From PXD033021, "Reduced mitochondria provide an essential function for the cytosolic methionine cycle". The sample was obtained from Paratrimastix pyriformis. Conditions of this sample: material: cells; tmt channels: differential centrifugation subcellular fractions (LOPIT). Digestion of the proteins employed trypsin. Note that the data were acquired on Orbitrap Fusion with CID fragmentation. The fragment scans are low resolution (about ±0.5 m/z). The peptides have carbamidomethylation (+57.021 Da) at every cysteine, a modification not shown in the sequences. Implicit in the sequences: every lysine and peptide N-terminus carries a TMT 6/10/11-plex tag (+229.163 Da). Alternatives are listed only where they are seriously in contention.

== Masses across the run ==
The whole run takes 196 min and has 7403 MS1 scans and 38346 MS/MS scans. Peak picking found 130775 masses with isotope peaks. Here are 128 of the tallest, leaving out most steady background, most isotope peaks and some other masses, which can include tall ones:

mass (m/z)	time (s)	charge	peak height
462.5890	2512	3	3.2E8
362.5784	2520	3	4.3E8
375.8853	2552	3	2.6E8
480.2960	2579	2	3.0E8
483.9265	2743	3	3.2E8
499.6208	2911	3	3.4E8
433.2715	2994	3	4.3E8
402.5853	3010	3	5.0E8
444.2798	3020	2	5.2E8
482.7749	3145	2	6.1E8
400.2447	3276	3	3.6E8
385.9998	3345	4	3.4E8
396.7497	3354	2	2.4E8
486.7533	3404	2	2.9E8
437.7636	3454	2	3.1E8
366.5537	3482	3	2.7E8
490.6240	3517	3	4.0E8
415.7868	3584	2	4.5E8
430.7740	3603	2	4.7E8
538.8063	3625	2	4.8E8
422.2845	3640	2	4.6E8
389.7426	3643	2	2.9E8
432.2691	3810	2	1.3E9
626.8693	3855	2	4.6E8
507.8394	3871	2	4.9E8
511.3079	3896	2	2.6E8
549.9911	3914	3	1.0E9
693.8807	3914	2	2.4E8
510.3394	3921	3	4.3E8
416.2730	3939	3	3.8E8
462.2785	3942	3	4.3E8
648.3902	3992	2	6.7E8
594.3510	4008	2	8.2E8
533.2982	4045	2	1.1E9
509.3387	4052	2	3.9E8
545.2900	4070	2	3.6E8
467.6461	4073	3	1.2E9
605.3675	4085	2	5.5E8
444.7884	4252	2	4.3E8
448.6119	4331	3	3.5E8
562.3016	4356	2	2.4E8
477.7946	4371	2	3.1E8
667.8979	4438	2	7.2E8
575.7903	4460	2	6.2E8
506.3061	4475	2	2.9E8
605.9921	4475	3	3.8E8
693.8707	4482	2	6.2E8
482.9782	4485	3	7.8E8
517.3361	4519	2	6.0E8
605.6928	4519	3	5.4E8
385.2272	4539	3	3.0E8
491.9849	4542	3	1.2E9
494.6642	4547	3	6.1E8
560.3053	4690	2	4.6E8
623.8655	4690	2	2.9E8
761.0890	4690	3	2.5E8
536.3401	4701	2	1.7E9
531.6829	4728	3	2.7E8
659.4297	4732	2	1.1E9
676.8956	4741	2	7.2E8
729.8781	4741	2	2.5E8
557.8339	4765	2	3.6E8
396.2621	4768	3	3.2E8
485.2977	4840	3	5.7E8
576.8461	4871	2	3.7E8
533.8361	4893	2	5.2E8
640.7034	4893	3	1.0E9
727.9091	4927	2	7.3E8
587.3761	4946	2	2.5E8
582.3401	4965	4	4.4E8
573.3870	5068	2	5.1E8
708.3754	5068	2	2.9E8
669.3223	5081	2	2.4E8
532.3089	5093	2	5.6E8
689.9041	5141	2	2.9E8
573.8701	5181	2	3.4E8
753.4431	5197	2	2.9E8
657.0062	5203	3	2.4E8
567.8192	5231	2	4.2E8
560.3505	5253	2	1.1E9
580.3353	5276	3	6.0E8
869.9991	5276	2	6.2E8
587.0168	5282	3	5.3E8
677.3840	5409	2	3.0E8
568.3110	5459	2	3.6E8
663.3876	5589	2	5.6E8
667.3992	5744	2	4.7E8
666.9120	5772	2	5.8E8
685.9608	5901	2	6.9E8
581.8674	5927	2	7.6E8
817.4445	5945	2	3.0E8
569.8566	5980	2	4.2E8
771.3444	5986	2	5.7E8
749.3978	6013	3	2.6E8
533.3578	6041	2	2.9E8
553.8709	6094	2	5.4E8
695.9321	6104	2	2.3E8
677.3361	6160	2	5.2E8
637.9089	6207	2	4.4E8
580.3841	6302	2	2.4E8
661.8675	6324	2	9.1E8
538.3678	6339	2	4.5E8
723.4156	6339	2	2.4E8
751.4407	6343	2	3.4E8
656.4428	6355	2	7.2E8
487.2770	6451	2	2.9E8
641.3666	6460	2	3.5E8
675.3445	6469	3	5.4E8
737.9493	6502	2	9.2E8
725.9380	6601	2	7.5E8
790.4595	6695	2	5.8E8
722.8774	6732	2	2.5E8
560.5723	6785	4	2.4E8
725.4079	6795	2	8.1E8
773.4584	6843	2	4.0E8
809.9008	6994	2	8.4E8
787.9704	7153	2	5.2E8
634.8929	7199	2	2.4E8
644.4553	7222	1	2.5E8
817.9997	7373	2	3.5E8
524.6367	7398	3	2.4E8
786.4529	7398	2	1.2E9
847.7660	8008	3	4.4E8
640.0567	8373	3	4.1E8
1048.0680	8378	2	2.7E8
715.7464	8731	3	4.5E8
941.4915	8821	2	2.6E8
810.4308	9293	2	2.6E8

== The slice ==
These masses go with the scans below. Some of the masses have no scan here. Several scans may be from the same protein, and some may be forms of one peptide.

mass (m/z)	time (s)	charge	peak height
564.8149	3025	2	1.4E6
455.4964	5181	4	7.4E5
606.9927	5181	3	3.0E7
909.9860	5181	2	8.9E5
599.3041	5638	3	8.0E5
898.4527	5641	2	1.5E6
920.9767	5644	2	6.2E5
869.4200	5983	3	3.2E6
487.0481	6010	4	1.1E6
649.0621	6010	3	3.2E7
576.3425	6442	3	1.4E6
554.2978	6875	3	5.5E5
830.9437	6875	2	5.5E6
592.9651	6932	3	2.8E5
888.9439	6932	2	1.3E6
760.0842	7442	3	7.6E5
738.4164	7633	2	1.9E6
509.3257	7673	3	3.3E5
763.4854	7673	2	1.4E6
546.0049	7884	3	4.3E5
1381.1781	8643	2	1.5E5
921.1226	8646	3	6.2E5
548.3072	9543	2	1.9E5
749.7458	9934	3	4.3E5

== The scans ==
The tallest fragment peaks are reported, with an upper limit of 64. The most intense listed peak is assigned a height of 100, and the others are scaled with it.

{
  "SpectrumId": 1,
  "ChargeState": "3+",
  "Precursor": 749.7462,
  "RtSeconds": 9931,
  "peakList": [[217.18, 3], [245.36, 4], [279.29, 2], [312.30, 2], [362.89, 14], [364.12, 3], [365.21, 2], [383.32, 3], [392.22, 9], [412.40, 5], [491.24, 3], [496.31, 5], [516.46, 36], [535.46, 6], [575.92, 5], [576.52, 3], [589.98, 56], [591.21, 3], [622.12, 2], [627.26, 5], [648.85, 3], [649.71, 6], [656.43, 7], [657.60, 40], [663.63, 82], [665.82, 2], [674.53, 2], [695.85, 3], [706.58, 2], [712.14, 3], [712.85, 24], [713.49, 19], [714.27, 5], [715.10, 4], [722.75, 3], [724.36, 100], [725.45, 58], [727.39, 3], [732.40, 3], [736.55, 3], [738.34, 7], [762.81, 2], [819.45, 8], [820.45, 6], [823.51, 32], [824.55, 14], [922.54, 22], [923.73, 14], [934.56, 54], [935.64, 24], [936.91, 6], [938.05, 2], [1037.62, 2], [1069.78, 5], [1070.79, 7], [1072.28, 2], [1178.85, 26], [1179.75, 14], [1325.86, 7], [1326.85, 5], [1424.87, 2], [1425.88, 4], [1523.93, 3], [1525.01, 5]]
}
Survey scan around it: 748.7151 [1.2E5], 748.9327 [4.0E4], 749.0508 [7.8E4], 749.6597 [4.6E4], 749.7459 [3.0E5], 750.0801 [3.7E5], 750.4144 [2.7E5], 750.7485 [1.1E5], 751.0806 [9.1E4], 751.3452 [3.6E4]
Ions assigned:
- y2, 312.30
- y3, 383.32
- y4, 496.31
- y5, 627.26
- y6, 724.36
- y6²⁺, 362.89
- y7, 823.51
- y7²⁺, 412.40
- y8, 922.54
- y9²⁺, 535.46
- y11²⁺, 657.60
- b4, 656.43
- b5, 819.45
- b6, 934.56
- b7²⁺, 516.46
- b8, 1178.85
- b8²⁺, 589.98
- b9, 1325.86
- b9²⁺, 663.63
- b10, 1424.87
- b10²⁺, 712.85
- b11, 1523.93
- y6+i, 725.45
- y7+i, 824.55
- y8+i, 923.73
- b6+i, 935.64
- b8+i, 1179.75
- b9+i, 1326.85
Candidate sequences:
* LAELYDPFFVVPMLAHR (99%)

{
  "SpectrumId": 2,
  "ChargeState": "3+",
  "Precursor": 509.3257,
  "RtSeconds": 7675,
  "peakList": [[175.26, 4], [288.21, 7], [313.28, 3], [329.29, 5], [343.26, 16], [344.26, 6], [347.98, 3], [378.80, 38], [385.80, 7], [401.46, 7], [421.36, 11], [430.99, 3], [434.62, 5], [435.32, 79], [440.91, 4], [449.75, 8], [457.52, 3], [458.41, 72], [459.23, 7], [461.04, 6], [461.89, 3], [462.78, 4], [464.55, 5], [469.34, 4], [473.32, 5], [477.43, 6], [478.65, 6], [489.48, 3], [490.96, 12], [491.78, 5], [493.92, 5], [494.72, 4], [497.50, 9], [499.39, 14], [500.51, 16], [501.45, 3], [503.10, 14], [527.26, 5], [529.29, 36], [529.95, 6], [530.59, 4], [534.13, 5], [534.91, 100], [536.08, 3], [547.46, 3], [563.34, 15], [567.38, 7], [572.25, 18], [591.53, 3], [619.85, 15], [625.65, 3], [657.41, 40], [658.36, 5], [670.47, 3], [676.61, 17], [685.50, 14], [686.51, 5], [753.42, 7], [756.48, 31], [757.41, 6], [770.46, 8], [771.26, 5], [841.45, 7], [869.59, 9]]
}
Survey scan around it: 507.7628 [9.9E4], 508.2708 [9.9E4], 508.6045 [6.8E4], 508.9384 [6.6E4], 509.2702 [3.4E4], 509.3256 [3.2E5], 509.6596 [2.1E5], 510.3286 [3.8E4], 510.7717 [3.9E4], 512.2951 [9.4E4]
Ions assigned:
- y1, 175.26
- y2, 288.21
- y4, 458.41
- y5, 529.29
- y6, 657.41
- y6²⁺, 329.29
- y7, 770.46
- y7²⁺, 385.80
- y8, 841.45
- y8²⁺, 421.36
- b3, 572.25
- b4, 685.50
- b4²⁺, 343.26
- b5, 756.48
- b5²⁺, 378.80
- b6, 869.59
- b6²⁺, 435.32
- b7²⁺, 499.39
- b9²⁺, 563.34
- b10²⁺, 619.85
- b11²⁺, 676.61
- y6+i, 658.36
- b4+i, 686.51
- b5+i, 757.41
Candidate sequences:
* TQLLALQAGLLR (99%)

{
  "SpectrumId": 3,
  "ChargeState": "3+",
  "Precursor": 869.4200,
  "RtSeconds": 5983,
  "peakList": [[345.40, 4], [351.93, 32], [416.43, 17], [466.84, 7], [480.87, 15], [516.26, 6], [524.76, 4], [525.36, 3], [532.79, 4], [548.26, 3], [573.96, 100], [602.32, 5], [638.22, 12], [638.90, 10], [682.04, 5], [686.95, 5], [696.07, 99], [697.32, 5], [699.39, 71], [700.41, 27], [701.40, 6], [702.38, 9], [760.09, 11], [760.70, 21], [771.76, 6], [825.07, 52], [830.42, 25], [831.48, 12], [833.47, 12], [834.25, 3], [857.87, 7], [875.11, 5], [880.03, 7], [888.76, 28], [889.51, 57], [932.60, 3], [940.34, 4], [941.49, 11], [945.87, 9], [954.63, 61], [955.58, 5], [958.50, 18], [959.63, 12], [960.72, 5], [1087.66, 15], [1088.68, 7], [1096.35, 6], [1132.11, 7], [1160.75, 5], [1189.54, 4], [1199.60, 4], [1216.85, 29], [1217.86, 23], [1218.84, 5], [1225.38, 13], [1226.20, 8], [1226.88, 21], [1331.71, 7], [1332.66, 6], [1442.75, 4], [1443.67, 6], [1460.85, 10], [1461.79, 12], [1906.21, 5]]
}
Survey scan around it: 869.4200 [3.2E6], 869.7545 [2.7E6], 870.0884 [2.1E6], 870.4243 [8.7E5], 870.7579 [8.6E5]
Ions assigned:
- y3, 345.40
- y5, 602.32
- y6, 699.39
- y7, 830.42
- y8, 958.50
- y11, 1331.71
- y12, 1460.85
- b2, 702.38
- b2²⁺, 351.93
- b4²⁺, 480.87
- b5²⁺, 516.26
- b6²⁺, 573.96
- b7²⁺, 638.22
- b8²⁺, 696.07
- b9²⁺, 760.70
- b10²⁺, 825.07
- b12²⁺, 954.63
- b17²⁺, 1216.85
- y8-NH3, 941.49
- y10-NH3, 1199.60
- y12-NH3, 1443.67
- a4, 932.60
- b3²⁺ or y4, 416.43
- y15²⁺ or b11²⁺, 888.76
- b12-H2O²⁺ or b12-NH3²⁺, 945.87
- y9 or b14-NH3²⁺, 1087.66
- y6+i, 700.41
- y8+i, 959.63
- y11+i, 1332.66
Candidate sequences:
* KDEEADEDEEQMPWAGLR (99%)

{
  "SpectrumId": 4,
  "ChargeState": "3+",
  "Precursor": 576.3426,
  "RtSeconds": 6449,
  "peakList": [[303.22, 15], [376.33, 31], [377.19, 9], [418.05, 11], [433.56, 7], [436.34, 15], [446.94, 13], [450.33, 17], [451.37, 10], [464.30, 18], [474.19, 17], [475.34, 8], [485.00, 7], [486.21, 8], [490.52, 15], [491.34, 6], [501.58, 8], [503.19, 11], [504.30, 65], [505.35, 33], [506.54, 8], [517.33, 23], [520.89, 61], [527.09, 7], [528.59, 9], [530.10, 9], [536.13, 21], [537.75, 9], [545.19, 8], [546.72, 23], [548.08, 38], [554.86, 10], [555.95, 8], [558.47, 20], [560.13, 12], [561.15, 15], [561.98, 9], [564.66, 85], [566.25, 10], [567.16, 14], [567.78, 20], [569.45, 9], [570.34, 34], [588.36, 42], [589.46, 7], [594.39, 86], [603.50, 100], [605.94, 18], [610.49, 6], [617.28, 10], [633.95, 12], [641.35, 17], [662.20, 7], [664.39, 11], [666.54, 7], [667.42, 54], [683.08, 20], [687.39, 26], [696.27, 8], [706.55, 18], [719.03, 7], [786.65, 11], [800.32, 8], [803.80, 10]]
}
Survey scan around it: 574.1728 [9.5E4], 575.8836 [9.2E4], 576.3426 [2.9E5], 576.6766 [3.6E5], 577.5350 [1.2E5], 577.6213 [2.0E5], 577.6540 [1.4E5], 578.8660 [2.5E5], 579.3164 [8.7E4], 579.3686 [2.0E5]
Ions assigned:
- y5, 517.33
- y6, 588.36
- y7, 687.39
- y9²⁺, 436.34
- y13²⁺, 594.39
- b8²⁺, 464.30
- b9²⁺, 520.89
- b11²⁺, 605.94
- b12²⁺, 641.35
- b4-NH3, 610.49
- y6+i, 589.46
Candidate sequences:
* RPGSAASALVAALTGR (65%)

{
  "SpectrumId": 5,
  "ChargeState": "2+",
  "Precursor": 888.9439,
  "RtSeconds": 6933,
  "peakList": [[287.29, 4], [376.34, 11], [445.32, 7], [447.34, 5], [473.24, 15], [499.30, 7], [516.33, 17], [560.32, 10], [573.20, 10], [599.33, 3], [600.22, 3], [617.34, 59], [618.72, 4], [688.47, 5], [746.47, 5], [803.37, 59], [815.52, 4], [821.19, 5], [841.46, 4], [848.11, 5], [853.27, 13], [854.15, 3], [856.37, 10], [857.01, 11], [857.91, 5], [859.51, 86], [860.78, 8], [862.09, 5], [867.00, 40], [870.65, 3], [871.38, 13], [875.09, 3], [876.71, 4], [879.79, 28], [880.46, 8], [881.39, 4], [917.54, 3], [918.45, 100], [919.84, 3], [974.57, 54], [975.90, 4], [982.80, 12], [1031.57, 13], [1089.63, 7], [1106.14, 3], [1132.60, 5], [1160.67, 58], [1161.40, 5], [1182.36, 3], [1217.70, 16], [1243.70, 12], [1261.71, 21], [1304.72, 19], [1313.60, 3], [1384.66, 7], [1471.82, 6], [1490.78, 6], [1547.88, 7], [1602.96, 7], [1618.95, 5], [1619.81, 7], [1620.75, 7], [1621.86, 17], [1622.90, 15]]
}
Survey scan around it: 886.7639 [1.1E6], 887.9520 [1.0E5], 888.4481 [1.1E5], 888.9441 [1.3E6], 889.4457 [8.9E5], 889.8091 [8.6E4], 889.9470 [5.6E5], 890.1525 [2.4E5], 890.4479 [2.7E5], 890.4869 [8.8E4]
Ions assigned:
- y4, 516.33
- y6, 746.47
- y7, 859.51
- y8, 974.57
- y9, 1089.63
- y10, 1160.67
- y11, 1217.70
- y12, 1304.72
- y13, 1490.78
- b1, 287.29
- b2, 473.24
- b3, 560.32
- b5, 688.47
- b6, 803.37
- b7, 918.45
- b8, 1031.57
- b10, 1261.71
- b12, 1471.82
- y4-NH3, 499.30
- y7-H2O, 841.46
- b10-H2O, 1243.70
- a2, 445.32
- a9, 1132.60
- y5 or b4, 617.34
- parent-H2O²⁺, 879.79
Candidate sequences:
* GWSGADDLETPLMR (99%)

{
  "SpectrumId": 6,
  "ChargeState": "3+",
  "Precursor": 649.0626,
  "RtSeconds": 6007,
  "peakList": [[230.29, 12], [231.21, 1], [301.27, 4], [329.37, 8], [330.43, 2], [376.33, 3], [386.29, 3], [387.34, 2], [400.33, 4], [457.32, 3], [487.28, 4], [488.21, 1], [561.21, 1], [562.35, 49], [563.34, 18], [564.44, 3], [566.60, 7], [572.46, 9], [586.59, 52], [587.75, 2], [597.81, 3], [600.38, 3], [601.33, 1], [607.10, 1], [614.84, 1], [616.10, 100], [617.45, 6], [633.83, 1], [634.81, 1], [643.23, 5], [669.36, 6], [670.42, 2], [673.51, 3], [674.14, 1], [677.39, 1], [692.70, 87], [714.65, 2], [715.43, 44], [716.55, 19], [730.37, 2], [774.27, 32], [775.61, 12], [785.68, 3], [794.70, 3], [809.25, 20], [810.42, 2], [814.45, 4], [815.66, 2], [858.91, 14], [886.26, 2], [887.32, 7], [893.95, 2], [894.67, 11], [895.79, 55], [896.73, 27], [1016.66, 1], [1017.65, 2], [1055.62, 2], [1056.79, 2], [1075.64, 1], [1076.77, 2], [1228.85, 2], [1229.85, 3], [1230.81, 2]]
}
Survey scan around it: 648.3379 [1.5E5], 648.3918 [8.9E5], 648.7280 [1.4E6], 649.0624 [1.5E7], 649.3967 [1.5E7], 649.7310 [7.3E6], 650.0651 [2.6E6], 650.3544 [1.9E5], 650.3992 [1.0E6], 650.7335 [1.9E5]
Ions assigned:
- y1, 376.33
- y2, 562.35
- y4, 774.27
- y5²⁺, 566.60
- y6²⁺, 616.10
- y7²⁺, 673.51
- y10²⁺, 809.25
- b1, 329.37
- b2, 400.33
- b3, 487.28
- b4, 600.38
- b5, 715.43
- b6, 814.45
- b7²⁺, 586.59
- b9²⁺, 692.70
- b10²⁺, 785.68
- a1, 301.27
- a4, 572.46
- parent-H2O³⁺, 643.23
- b3+i, 488.21
- y2+i, 563.34
- b4+i, 601.33
- b5+i, 716.55
Candidate sequences:
* VASIDVKPDWK (99%)

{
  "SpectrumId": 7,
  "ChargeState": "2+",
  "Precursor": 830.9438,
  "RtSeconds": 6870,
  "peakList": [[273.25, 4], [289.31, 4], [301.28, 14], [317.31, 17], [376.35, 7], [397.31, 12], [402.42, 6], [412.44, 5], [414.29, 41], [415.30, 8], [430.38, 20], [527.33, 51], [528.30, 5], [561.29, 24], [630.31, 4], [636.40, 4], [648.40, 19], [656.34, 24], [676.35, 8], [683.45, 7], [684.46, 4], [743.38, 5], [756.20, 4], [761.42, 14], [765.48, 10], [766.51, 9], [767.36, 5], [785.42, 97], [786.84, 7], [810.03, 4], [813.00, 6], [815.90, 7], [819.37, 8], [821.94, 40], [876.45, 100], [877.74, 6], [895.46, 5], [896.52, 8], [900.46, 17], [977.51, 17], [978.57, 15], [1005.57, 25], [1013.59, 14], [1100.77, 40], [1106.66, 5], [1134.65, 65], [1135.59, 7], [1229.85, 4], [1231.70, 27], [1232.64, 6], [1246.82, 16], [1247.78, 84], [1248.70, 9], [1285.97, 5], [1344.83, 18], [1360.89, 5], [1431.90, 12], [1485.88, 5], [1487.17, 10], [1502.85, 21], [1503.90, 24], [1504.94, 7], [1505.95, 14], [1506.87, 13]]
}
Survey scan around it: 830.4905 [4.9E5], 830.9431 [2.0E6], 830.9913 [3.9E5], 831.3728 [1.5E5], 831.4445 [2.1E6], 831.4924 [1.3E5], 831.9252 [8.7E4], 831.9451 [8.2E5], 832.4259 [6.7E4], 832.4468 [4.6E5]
Ions assigned:
- y4, 414.29
- y5, 527.33
- y6, 656.34
- y7, 785.42
- y8, 900.46
- y9, 1013.59
- y10, 1100.77
- y11, 1231.70
- b2, 430.38
- b3, 561.29
- b4, 648.40
- b5, 761.42
- b6, 876.45
- b7, 1005.57
- b8, 1134.65
- b9, 1247.78
- y4-NH3, 397.31
- b2-H2O, 412.44
- b4-H2O, 630.31
- b5-H2O, 743.38
- b9-H2O, 1229.85
- a1, 289.31
- a2, 402.42
- a7, 977.51
- a8, 1106.66
- b1 or y3, 317.31
- y12 or b10, 1344.83
- parent-H2O²⁺, 821.94
- y4+i, 415.30
- y5+i, 528.30
- b8+i, 1135.59
- y11+i, 1232.64
- b9+i, 1248.70
Candidate sequences:
* SLMSLDEELPAAR (99%)

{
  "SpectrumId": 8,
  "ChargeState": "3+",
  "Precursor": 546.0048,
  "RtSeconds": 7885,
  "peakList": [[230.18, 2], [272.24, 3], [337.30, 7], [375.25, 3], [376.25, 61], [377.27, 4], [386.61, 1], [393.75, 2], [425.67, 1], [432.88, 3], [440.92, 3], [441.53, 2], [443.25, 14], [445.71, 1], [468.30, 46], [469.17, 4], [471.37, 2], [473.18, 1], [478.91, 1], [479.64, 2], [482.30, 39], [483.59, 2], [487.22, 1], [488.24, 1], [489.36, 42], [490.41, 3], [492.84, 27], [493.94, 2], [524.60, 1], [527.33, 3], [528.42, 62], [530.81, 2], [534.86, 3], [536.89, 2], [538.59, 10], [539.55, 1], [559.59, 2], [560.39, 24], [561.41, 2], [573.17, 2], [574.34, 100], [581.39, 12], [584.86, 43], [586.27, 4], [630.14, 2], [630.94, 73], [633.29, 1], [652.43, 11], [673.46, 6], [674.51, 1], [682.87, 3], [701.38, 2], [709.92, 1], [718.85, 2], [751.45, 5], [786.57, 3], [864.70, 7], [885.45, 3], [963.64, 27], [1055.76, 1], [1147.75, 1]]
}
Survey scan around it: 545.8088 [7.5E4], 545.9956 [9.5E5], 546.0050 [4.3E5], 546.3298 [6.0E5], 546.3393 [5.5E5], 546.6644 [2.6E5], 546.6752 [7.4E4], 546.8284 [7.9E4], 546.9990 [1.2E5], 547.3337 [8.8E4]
Ions assigned:
- y2, 272.24
- y4, 468.30
- y5, 581.39
- y6, 652.43
- y7, 751.45
- y7²⁺, 376.25
- b4, 586.27
- b6, 786.57
- b7, 885.45
- b7²⁺, 443.25
- b8²⁺, 492.84
- b9²⁺, 528.42
- b10²⁺, 584.86
- b12²⁺, 682.87
- y4+i, 469.17
Candidate sequences:
* SGIVAEVVALPVPR (99%)

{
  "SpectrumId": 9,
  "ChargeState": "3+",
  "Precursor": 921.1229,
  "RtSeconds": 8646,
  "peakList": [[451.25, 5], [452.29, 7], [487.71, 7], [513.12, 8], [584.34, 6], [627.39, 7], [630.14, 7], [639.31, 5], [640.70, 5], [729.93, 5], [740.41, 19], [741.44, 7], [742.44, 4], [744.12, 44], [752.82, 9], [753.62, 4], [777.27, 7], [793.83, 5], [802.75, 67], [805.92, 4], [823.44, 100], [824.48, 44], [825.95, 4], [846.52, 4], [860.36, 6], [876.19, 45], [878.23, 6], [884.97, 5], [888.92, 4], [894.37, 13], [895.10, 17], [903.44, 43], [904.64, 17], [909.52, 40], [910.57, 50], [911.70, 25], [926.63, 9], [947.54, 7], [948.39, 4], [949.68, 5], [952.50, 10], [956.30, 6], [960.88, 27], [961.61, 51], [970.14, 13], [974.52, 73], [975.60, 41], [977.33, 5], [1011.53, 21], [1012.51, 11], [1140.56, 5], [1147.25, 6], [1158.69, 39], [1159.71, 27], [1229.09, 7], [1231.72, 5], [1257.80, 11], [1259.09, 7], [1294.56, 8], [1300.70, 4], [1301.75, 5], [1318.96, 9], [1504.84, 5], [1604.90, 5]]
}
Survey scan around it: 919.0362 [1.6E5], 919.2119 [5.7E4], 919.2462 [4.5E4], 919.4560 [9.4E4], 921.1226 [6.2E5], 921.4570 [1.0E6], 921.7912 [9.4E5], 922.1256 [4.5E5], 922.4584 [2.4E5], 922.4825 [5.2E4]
Ions assigned:
- y3, 451.25
- y5, 639.31
- y7, 823.44
- y8, 910.57
- y9, 1011.53
- y10, 1158.69
- y11, 1257.80
- y15²⁺, 894.37
- b5, 627.39
- b6, 740.41
- b7, 903.44
- b8, 974.52
- b10, 1231.72
- b12, 1504.84
- b12²⁺, 752.82
- b13²⁺, 802.75
- b14²⁺, 876.19
- b15²⁺, 926.63
- b16²⁺, 970.14
- b22²⁺, 1294.56
- y10-H2O, 1140.56
- b11-H2O, 1300.70
- b12-H2O²⁺, 744.12
- b16-H2O²⁺, 960.88
- b20-H2O²⁺, 1147.25
- b6+i, 741.44
- y7+i, 824.48
- y8+i, 911.70
- b8+i, 975.60
- y9+i, 1012.51
- y10+i, 1159.71
Candidate sequences:
* GDGPALYAPCSWVFTSPSSTYIR (99%)

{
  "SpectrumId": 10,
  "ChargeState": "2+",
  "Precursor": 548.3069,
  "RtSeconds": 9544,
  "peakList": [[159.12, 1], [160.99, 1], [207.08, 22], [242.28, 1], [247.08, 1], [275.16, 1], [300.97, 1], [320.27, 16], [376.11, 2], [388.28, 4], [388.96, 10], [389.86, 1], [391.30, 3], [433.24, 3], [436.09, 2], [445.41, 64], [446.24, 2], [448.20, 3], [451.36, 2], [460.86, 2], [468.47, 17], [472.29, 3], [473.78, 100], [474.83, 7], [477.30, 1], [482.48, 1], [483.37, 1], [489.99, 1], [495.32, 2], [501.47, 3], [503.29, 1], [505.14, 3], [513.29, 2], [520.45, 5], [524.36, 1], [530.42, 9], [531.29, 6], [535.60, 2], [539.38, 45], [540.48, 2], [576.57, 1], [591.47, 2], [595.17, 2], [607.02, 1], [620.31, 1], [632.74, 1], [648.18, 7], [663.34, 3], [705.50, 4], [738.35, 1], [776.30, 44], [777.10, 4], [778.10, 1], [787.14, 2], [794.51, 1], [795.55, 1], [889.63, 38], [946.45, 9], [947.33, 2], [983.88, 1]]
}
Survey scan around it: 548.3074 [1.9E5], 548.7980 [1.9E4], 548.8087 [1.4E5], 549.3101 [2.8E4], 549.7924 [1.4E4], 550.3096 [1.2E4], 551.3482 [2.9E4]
Ions assigned:
- y2, 207.08
- y3, 320.27
- y4, 391.30
- y5, 448.20
- y6, 595.17
- b2, 388.28
- b3, 501.47
- b5, 705.50
- b6, 776.30
- b7, 889.63
- b8, 946.45
- parent-H2O²⁺, 539.38
- b6+i, 777.10
- b8+i, 947.33
Candidate sequences:
* ASLFGALGM (99%)

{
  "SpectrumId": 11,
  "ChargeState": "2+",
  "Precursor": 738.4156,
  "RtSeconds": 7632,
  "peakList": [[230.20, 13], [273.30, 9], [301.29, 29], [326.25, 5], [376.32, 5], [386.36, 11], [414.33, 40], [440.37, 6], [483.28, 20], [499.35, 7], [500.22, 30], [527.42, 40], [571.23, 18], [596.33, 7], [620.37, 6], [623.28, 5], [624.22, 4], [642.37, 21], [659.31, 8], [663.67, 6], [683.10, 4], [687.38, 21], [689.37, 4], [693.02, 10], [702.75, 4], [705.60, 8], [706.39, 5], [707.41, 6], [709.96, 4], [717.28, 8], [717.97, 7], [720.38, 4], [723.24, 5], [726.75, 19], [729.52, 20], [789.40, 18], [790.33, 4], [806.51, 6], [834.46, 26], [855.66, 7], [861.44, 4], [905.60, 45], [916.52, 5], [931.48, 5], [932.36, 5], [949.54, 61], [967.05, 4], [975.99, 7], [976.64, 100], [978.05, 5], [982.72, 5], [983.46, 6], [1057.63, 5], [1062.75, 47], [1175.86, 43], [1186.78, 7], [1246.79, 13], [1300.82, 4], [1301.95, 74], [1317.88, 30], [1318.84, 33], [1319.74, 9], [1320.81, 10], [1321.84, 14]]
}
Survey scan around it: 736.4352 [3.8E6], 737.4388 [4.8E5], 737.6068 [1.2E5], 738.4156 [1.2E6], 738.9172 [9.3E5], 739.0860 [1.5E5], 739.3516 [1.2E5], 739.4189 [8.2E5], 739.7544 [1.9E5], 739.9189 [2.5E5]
Ions assigned:
- y4, 500.22
- y5, 571.23
- y6, 642.37
- y7, 789.40
- y8, 949.54
- y9, 1062.75
- y10, 1175.86
- b1, 301.29
- b2, 414.33
- b3, 527.42
- b4, 687.38
- b5, 834.46
- b6, 905.60
- b7, 976.64
- b9, 1186.78
- b10, 1301.95
- y4-NH3, 483.28
- y8-H2O, 931.48
- y8-NH3, 932.36
- a1, 273.30
- a2, 386.36
- a3, 499.35
- a4, 659.31
- a5, 806.51
- parent-H2O²⁺, 729.52
- y7+i, 790.33
Candidate sequences:
* ALLCFAAPLDR (99%)

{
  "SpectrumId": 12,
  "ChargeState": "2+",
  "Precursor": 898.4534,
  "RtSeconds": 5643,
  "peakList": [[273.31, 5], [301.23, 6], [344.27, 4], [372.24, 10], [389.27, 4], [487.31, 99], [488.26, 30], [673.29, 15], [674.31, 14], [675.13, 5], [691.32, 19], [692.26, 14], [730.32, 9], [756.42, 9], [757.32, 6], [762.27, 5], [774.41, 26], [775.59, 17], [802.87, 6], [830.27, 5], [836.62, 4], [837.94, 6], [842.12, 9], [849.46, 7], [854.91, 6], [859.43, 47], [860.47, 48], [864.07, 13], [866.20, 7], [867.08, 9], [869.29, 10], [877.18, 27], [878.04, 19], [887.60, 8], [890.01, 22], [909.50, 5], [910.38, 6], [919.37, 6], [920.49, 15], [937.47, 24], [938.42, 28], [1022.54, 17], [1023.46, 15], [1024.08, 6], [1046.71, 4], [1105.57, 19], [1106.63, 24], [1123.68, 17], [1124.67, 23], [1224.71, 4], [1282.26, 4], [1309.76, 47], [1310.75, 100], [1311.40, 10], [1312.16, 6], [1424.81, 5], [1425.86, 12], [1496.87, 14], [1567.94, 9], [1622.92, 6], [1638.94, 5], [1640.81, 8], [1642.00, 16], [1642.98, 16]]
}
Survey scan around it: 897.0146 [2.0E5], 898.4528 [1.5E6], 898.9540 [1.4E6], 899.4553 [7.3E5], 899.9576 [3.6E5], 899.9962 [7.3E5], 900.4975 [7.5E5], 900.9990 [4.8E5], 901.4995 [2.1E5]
Ions assigned:
- y5, 691.32
- y6, 762.27
- y7, 859.43
- y8, 1022.54
- y9, 1123.68
- y10, 1309.76
- y11, 1424.81
- b1, 301.23
- b2, 372.24
- b3, 487.31
- b4, 673.29
- b5, 774.41
- b6, 937.47
- b8, 1105.57
- y9-NH3, 1106.63
- b5-H2O, 756.42
- b6-H2O, 919.37
- a1, 273.31
- a2, 344.27
- a6, 909.50
- b3+i, 488.26
- b5+i, 775.59
Candidate sequences:
* AADWTYPAPYQQR (99%)

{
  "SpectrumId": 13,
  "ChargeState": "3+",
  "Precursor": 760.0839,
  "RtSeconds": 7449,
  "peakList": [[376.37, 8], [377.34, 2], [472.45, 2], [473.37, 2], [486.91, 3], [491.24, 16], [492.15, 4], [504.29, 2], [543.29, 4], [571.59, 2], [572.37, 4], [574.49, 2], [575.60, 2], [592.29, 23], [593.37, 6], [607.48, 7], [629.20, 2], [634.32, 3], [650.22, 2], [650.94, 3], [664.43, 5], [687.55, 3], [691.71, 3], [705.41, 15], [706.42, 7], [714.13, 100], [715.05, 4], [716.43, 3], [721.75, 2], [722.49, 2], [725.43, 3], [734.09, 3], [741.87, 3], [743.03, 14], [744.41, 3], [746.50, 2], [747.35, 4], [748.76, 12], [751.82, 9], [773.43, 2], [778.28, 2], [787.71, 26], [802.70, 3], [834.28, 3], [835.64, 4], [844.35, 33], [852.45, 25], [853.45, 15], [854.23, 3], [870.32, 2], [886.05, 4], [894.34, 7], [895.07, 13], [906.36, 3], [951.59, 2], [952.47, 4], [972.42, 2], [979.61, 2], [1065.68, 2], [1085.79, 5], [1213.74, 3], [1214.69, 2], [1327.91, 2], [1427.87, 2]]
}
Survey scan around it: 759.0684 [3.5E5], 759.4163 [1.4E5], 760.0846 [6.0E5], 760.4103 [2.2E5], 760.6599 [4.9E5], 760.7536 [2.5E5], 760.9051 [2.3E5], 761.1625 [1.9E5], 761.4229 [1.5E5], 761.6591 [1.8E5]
Ions assigned:
- y1, 376.37
- y2, 491.24
- y3, 592.29
- y4, 705.41
- y5, 852.45
- b7, 972.42
- b11²⁺, 664.43
- b12²⁺, 714.13
- b13²⁺, 787.71
- b14²⁺, 844.35
- y1+i, 377.34
- y2+i, 492.15
- y3+i, 593.37
- y4+i, 706.42
- y5+i, 853.45
Candidate sequences:
* ELAGNEELGANVFITDK (99%)

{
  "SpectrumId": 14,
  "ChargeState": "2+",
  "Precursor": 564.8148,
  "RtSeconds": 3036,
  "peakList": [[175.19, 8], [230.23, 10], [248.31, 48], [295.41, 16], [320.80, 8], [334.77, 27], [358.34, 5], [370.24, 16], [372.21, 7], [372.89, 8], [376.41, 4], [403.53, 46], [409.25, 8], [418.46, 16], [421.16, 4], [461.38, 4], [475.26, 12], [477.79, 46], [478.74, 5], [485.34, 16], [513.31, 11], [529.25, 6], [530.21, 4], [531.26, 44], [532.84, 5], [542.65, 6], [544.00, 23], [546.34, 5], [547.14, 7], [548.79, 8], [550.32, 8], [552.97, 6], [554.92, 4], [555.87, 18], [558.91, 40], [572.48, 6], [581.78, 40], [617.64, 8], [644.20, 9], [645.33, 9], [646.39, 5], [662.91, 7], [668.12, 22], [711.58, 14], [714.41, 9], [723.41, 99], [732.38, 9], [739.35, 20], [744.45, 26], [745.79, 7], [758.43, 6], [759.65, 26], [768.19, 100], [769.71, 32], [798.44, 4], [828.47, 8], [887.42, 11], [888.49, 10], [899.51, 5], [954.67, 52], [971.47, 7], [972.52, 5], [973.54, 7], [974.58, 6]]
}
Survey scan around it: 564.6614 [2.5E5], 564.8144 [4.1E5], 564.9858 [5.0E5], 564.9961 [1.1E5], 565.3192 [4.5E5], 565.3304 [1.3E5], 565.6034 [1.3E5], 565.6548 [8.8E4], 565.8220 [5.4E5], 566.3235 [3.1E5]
Ions assigned:
- y1, 175.19
- y3, 418.46
- y5, 644.20
- y7, 828.47
- b2, 372.21
- b3, 485.34
- b5, 711.58
- b7, 954.67
- y4-H2O, 529.25
- parent-H2O²⁺, 555.87
Candidate sequences:
* AALPEQDR (90%)

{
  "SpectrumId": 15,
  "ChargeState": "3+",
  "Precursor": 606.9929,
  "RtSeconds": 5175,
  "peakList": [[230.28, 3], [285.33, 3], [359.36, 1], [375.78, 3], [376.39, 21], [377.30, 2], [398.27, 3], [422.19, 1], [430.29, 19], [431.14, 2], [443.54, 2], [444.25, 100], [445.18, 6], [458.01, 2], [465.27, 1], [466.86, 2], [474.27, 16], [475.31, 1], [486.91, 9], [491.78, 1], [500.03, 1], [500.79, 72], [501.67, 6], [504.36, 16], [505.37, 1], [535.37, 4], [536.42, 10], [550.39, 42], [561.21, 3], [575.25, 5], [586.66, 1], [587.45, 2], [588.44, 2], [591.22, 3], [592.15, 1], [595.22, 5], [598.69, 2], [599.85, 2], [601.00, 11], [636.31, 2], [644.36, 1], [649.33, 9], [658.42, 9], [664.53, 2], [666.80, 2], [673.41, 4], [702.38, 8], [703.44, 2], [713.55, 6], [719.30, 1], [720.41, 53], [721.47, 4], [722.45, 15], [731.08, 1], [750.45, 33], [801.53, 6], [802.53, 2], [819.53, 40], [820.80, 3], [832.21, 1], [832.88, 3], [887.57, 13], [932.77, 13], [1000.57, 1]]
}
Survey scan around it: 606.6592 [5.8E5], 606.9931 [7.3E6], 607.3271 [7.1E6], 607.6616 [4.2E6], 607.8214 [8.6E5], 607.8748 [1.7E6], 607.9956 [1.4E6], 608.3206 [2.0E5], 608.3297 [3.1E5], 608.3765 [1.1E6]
Ions assigned:
- y1, 376.39
- y2, 504.36
- y4, 720.41
- y5, 819.53
- y6, 932.77
- y6²⁺, 466.86
- y7²⁺, 535.37
- y9²⁺, 673.41
- b2, 474.27
- b4, 750.45
- b5, 887.57
- b5²⁺, 444.25
- b6, 1000.57
- b6²⁺, 500.79
- b7²⁺, 550.39
- b9²⁺, 658.42
- y4-H2O, 702.38
- y5-H2O, 801.53
- y6-H2O²⁺, 458.01
- y9-H2O²⁺, 664.53
- b9-H2O²⁺, 649.33
- b10-H2O²⁺, 713.55
- y1+i, 377.30
- b2+i, 475.31
- y2+i, 505.37
- y4+i, 721.47
- y5-H2O+i, 802.53
Candidate sequences:
* EDEFHLVDTQK (99%)

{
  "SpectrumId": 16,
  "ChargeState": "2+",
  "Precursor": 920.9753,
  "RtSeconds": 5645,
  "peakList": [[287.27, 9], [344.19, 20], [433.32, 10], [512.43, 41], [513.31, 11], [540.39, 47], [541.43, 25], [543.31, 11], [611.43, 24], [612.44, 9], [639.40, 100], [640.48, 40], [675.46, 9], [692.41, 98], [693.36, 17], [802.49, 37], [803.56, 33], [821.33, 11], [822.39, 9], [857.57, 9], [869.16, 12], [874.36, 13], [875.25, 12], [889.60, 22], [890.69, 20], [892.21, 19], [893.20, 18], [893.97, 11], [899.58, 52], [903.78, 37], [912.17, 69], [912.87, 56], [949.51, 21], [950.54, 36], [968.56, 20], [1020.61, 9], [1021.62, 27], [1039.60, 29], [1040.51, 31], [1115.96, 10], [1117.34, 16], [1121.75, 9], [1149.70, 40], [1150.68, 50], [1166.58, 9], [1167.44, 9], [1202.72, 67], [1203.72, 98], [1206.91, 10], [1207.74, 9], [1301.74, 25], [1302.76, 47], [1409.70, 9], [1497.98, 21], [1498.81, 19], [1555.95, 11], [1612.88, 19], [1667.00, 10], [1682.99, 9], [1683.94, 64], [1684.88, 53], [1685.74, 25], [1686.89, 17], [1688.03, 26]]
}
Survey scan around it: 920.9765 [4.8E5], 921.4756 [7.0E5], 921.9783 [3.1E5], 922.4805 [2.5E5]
Ions assigned:
- y4, 433.32
- y7, 692.41
- y8, 821.33
- y10, 1039.60
- y11, 1202.72
- y12, 1301.74
- y14, 1497.98
- b1, 287.27
- b2, 344.19
- b4, 540.39
- b5, 639.40
- b6, 802.49
- b7, 949.51
- b8, 1020.61
- b9, 1149.70
- b10, 1206.91
- b15, 1667.00
- y7-NH3, 675.46
- y10-H2O, 1021.62
- a4, 512.43
- a5, 611.43
- parent-H2O²⁺, 912.17
- parent-NH3²⁺, 912.87
- b5+i, 640.48
- y7+i, 693.36
- b10+i, 1207.74
- y14+i, 1498.81
Candidate sequences:
* GGPVVYFAEGTTSNGR (99%)

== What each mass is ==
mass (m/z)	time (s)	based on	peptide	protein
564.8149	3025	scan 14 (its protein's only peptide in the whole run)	AALPEQDR	Uncharacterized protein (A0ABQ8UTI0) (rests on one peptide)
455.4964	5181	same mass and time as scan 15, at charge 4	EDEFHLVDTQK	Eukaryotic translation initiation factor 3 subunit D (A0ABQ8U1R2)
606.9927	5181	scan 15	EDEFHLVDTQK	Eukaryotic translation initiation factor 3 subunit D (A0ABQ8U1R2)
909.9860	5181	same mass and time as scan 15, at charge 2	EDEFHLVDTQK	Eukaryotic translation initiation factor 3 subunit D (A0ABQ8U1R2)
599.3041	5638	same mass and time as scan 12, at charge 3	AADWTYPAPYQQR	Eukaryotic translation initiation factor 3 subunit D (A0ABQ8U1R2)
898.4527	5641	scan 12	AADWTYPAPYQQR	Eukaryotic translation initiation factor 3 subunit D (A0ABQ8U1R2)
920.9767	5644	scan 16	GGPVVYFAEGTTSNGR	Vacuolar protein sorting protein vps66 (A0ABQ8UMA7)
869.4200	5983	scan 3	KDEEADEDEEQMPWAGLR	Nucleolar pre-ribosomal-associated protein 1 (A0ABQ8UR54)
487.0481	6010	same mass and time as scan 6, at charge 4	VASIDVKPDWK	Eukaryotic translation initiation factor 3 subunit D (A0ABQ8U1R2)
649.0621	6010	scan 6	VASIDVKPDWK	Eukaryotic translation initiation factor 3 subunit D (A0ABQ8U1R2)
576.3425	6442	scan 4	RPGSAASALVAALTGR (uncertain)	Nucleolar pre-ribosomal-associated protein 1 (A0ABQ8UR54), if the peptide is right
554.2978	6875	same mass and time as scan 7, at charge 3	SLMSLDEELPAAR	Vacuolar protein sorting protein vps66 (A0ABQ8UMA7)
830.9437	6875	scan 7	SLMSLDEELPAAR	Vacuolar protein sorting protein vps66 (A0ABQ8UMA7)
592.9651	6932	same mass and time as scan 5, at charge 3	GWSGADDLETPLMR	Nucleolar pre-ribosomal-associated protein 1 (A0ABQ8UR54)
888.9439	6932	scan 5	GWSGADDLETPLMR	Nucleolar pre-ribosomal-associated protein 1 (A0ABQ8UR54)
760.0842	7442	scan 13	ELAGNEELGANVFITDK	Eukaryotic translation initiation factor 3 subunit D (A0ABQ8U1R2)
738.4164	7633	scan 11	ALLCFAAPLDR	Vacuolar protein sorting protein vps66 (A0ABQ8UMA7)
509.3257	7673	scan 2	TQLLALQAGLLR	Nucleolar pre-ribosomal-associated protein 1 (A0ABQ8UR54)
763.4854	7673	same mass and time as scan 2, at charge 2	TQLLALQAGLLR	Nucleolar pre-ribosomal-associated protein 1 (A0ABQ8UR54)
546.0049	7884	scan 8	SGIVAEVVALPVPR	Uncharacterized protein (A0ABQ8UEX9)
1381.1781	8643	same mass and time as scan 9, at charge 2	GDGPALYAPCSWVFTSPSSTYIR	Uncharacterized protein (A0ABQ8UEX9)
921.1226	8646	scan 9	GDGPALYAPCSWVFTSPSSTYIR	Uncharacterized protein (A0ABQ8UEX9)
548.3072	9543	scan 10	ASLFGALGM	Vacuolar protein sorting protein vps66 (A0ABQ8UMA7)
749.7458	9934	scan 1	LAELYDPFFVVPMLAHR	Nucleolar pre-ribosomal-associated protein 1 (A0ABQ8UR54)

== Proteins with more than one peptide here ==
- Scans 1, 2, 3 and 5: 4 peptides of Nucleolar pre-ribosomal-associated protein 1 (PAPYR_2787, A0ABQ8UR54). These scans cover residues 842-853, 909-926, 1281-1294 and 1787-1803 of its 2283 residues. Scan 4 may belong here too.
- Scans 6, 12, 13 and 15: 4 peptides of Eukaryotic translation initiation factor 3 subunit D (PAPYR_12532, A0ABQ8U1R2). These scans cover residues 66-78, 93-103, 147-157 and 230-246 of its 531 residues.
- Scans 7, 10, 11 and 16: 4 peptides of Vacuolar protein sorting protein vps66 (PAPYR_4322, A0ABQ8UMA7). These scans cover residues 144-152, 177-203 and 225-237 of its 411 residues.
- Scans 8 and 9: 2 peptides of Uncharacterized protein (PAPYR_8391, A0ABQ8UEX9). These scans cover residues 568-590 and 661-674 of its 1061 residues.